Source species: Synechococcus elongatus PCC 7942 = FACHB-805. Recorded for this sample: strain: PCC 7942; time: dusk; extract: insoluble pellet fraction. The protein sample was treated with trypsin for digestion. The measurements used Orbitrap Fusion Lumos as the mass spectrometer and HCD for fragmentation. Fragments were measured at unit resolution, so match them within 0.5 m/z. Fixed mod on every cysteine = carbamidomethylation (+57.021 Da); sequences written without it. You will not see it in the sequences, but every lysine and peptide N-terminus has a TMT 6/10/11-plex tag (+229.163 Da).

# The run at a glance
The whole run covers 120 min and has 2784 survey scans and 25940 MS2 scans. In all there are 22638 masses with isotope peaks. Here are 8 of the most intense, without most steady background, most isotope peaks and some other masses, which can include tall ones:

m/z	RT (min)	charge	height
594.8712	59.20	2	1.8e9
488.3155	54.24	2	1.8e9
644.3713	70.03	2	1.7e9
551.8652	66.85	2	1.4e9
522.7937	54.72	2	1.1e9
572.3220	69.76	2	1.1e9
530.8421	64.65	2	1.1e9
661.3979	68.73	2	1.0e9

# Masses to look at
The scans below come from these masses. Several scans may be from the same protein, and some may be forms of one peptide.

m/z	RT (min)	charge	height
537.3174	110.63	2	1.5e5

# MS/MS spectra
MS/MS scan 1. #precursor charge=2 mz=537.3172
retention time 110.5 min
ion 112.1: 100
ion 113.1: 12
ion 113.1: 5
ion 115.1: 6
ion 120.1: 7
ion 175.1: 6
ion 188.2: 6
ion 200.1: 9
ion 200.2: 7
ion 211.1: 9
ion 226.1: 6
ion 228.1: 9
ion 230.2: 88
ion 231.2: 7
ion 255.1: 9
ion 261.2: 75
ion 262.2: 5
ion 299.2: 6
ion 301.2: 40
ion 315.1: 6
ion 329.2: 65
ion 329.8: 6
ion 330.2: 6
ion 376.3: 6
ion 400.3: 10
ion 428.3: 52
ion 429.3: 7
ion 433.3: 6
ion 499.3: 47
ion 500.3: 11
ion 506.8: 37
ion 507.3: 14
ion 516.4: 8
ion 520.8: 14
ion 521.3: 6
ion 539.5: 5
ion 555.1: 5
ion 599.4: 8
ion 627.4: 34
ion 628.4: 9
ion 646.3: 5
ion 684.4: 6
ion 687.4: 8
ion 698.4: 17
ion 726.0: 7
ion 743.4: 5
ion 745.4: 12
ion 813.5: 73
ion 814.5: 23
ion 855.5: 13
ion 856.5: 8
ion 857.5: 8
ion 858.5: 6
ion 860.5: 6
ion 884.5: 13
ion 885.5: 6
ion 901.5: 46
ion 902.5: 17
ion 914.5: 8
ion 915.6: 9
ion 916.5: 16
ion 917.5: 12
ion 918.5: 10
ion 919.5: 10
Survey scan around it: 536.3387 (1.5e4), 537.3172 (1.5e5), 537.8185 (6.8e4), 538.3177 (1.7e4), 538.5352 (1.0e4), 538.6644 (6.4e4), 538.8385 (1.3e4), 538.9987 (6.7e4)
Fragment ions: nothing assigned
Sequence: unknown

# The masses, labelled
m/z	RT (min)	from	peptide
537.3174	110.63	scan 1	unassigned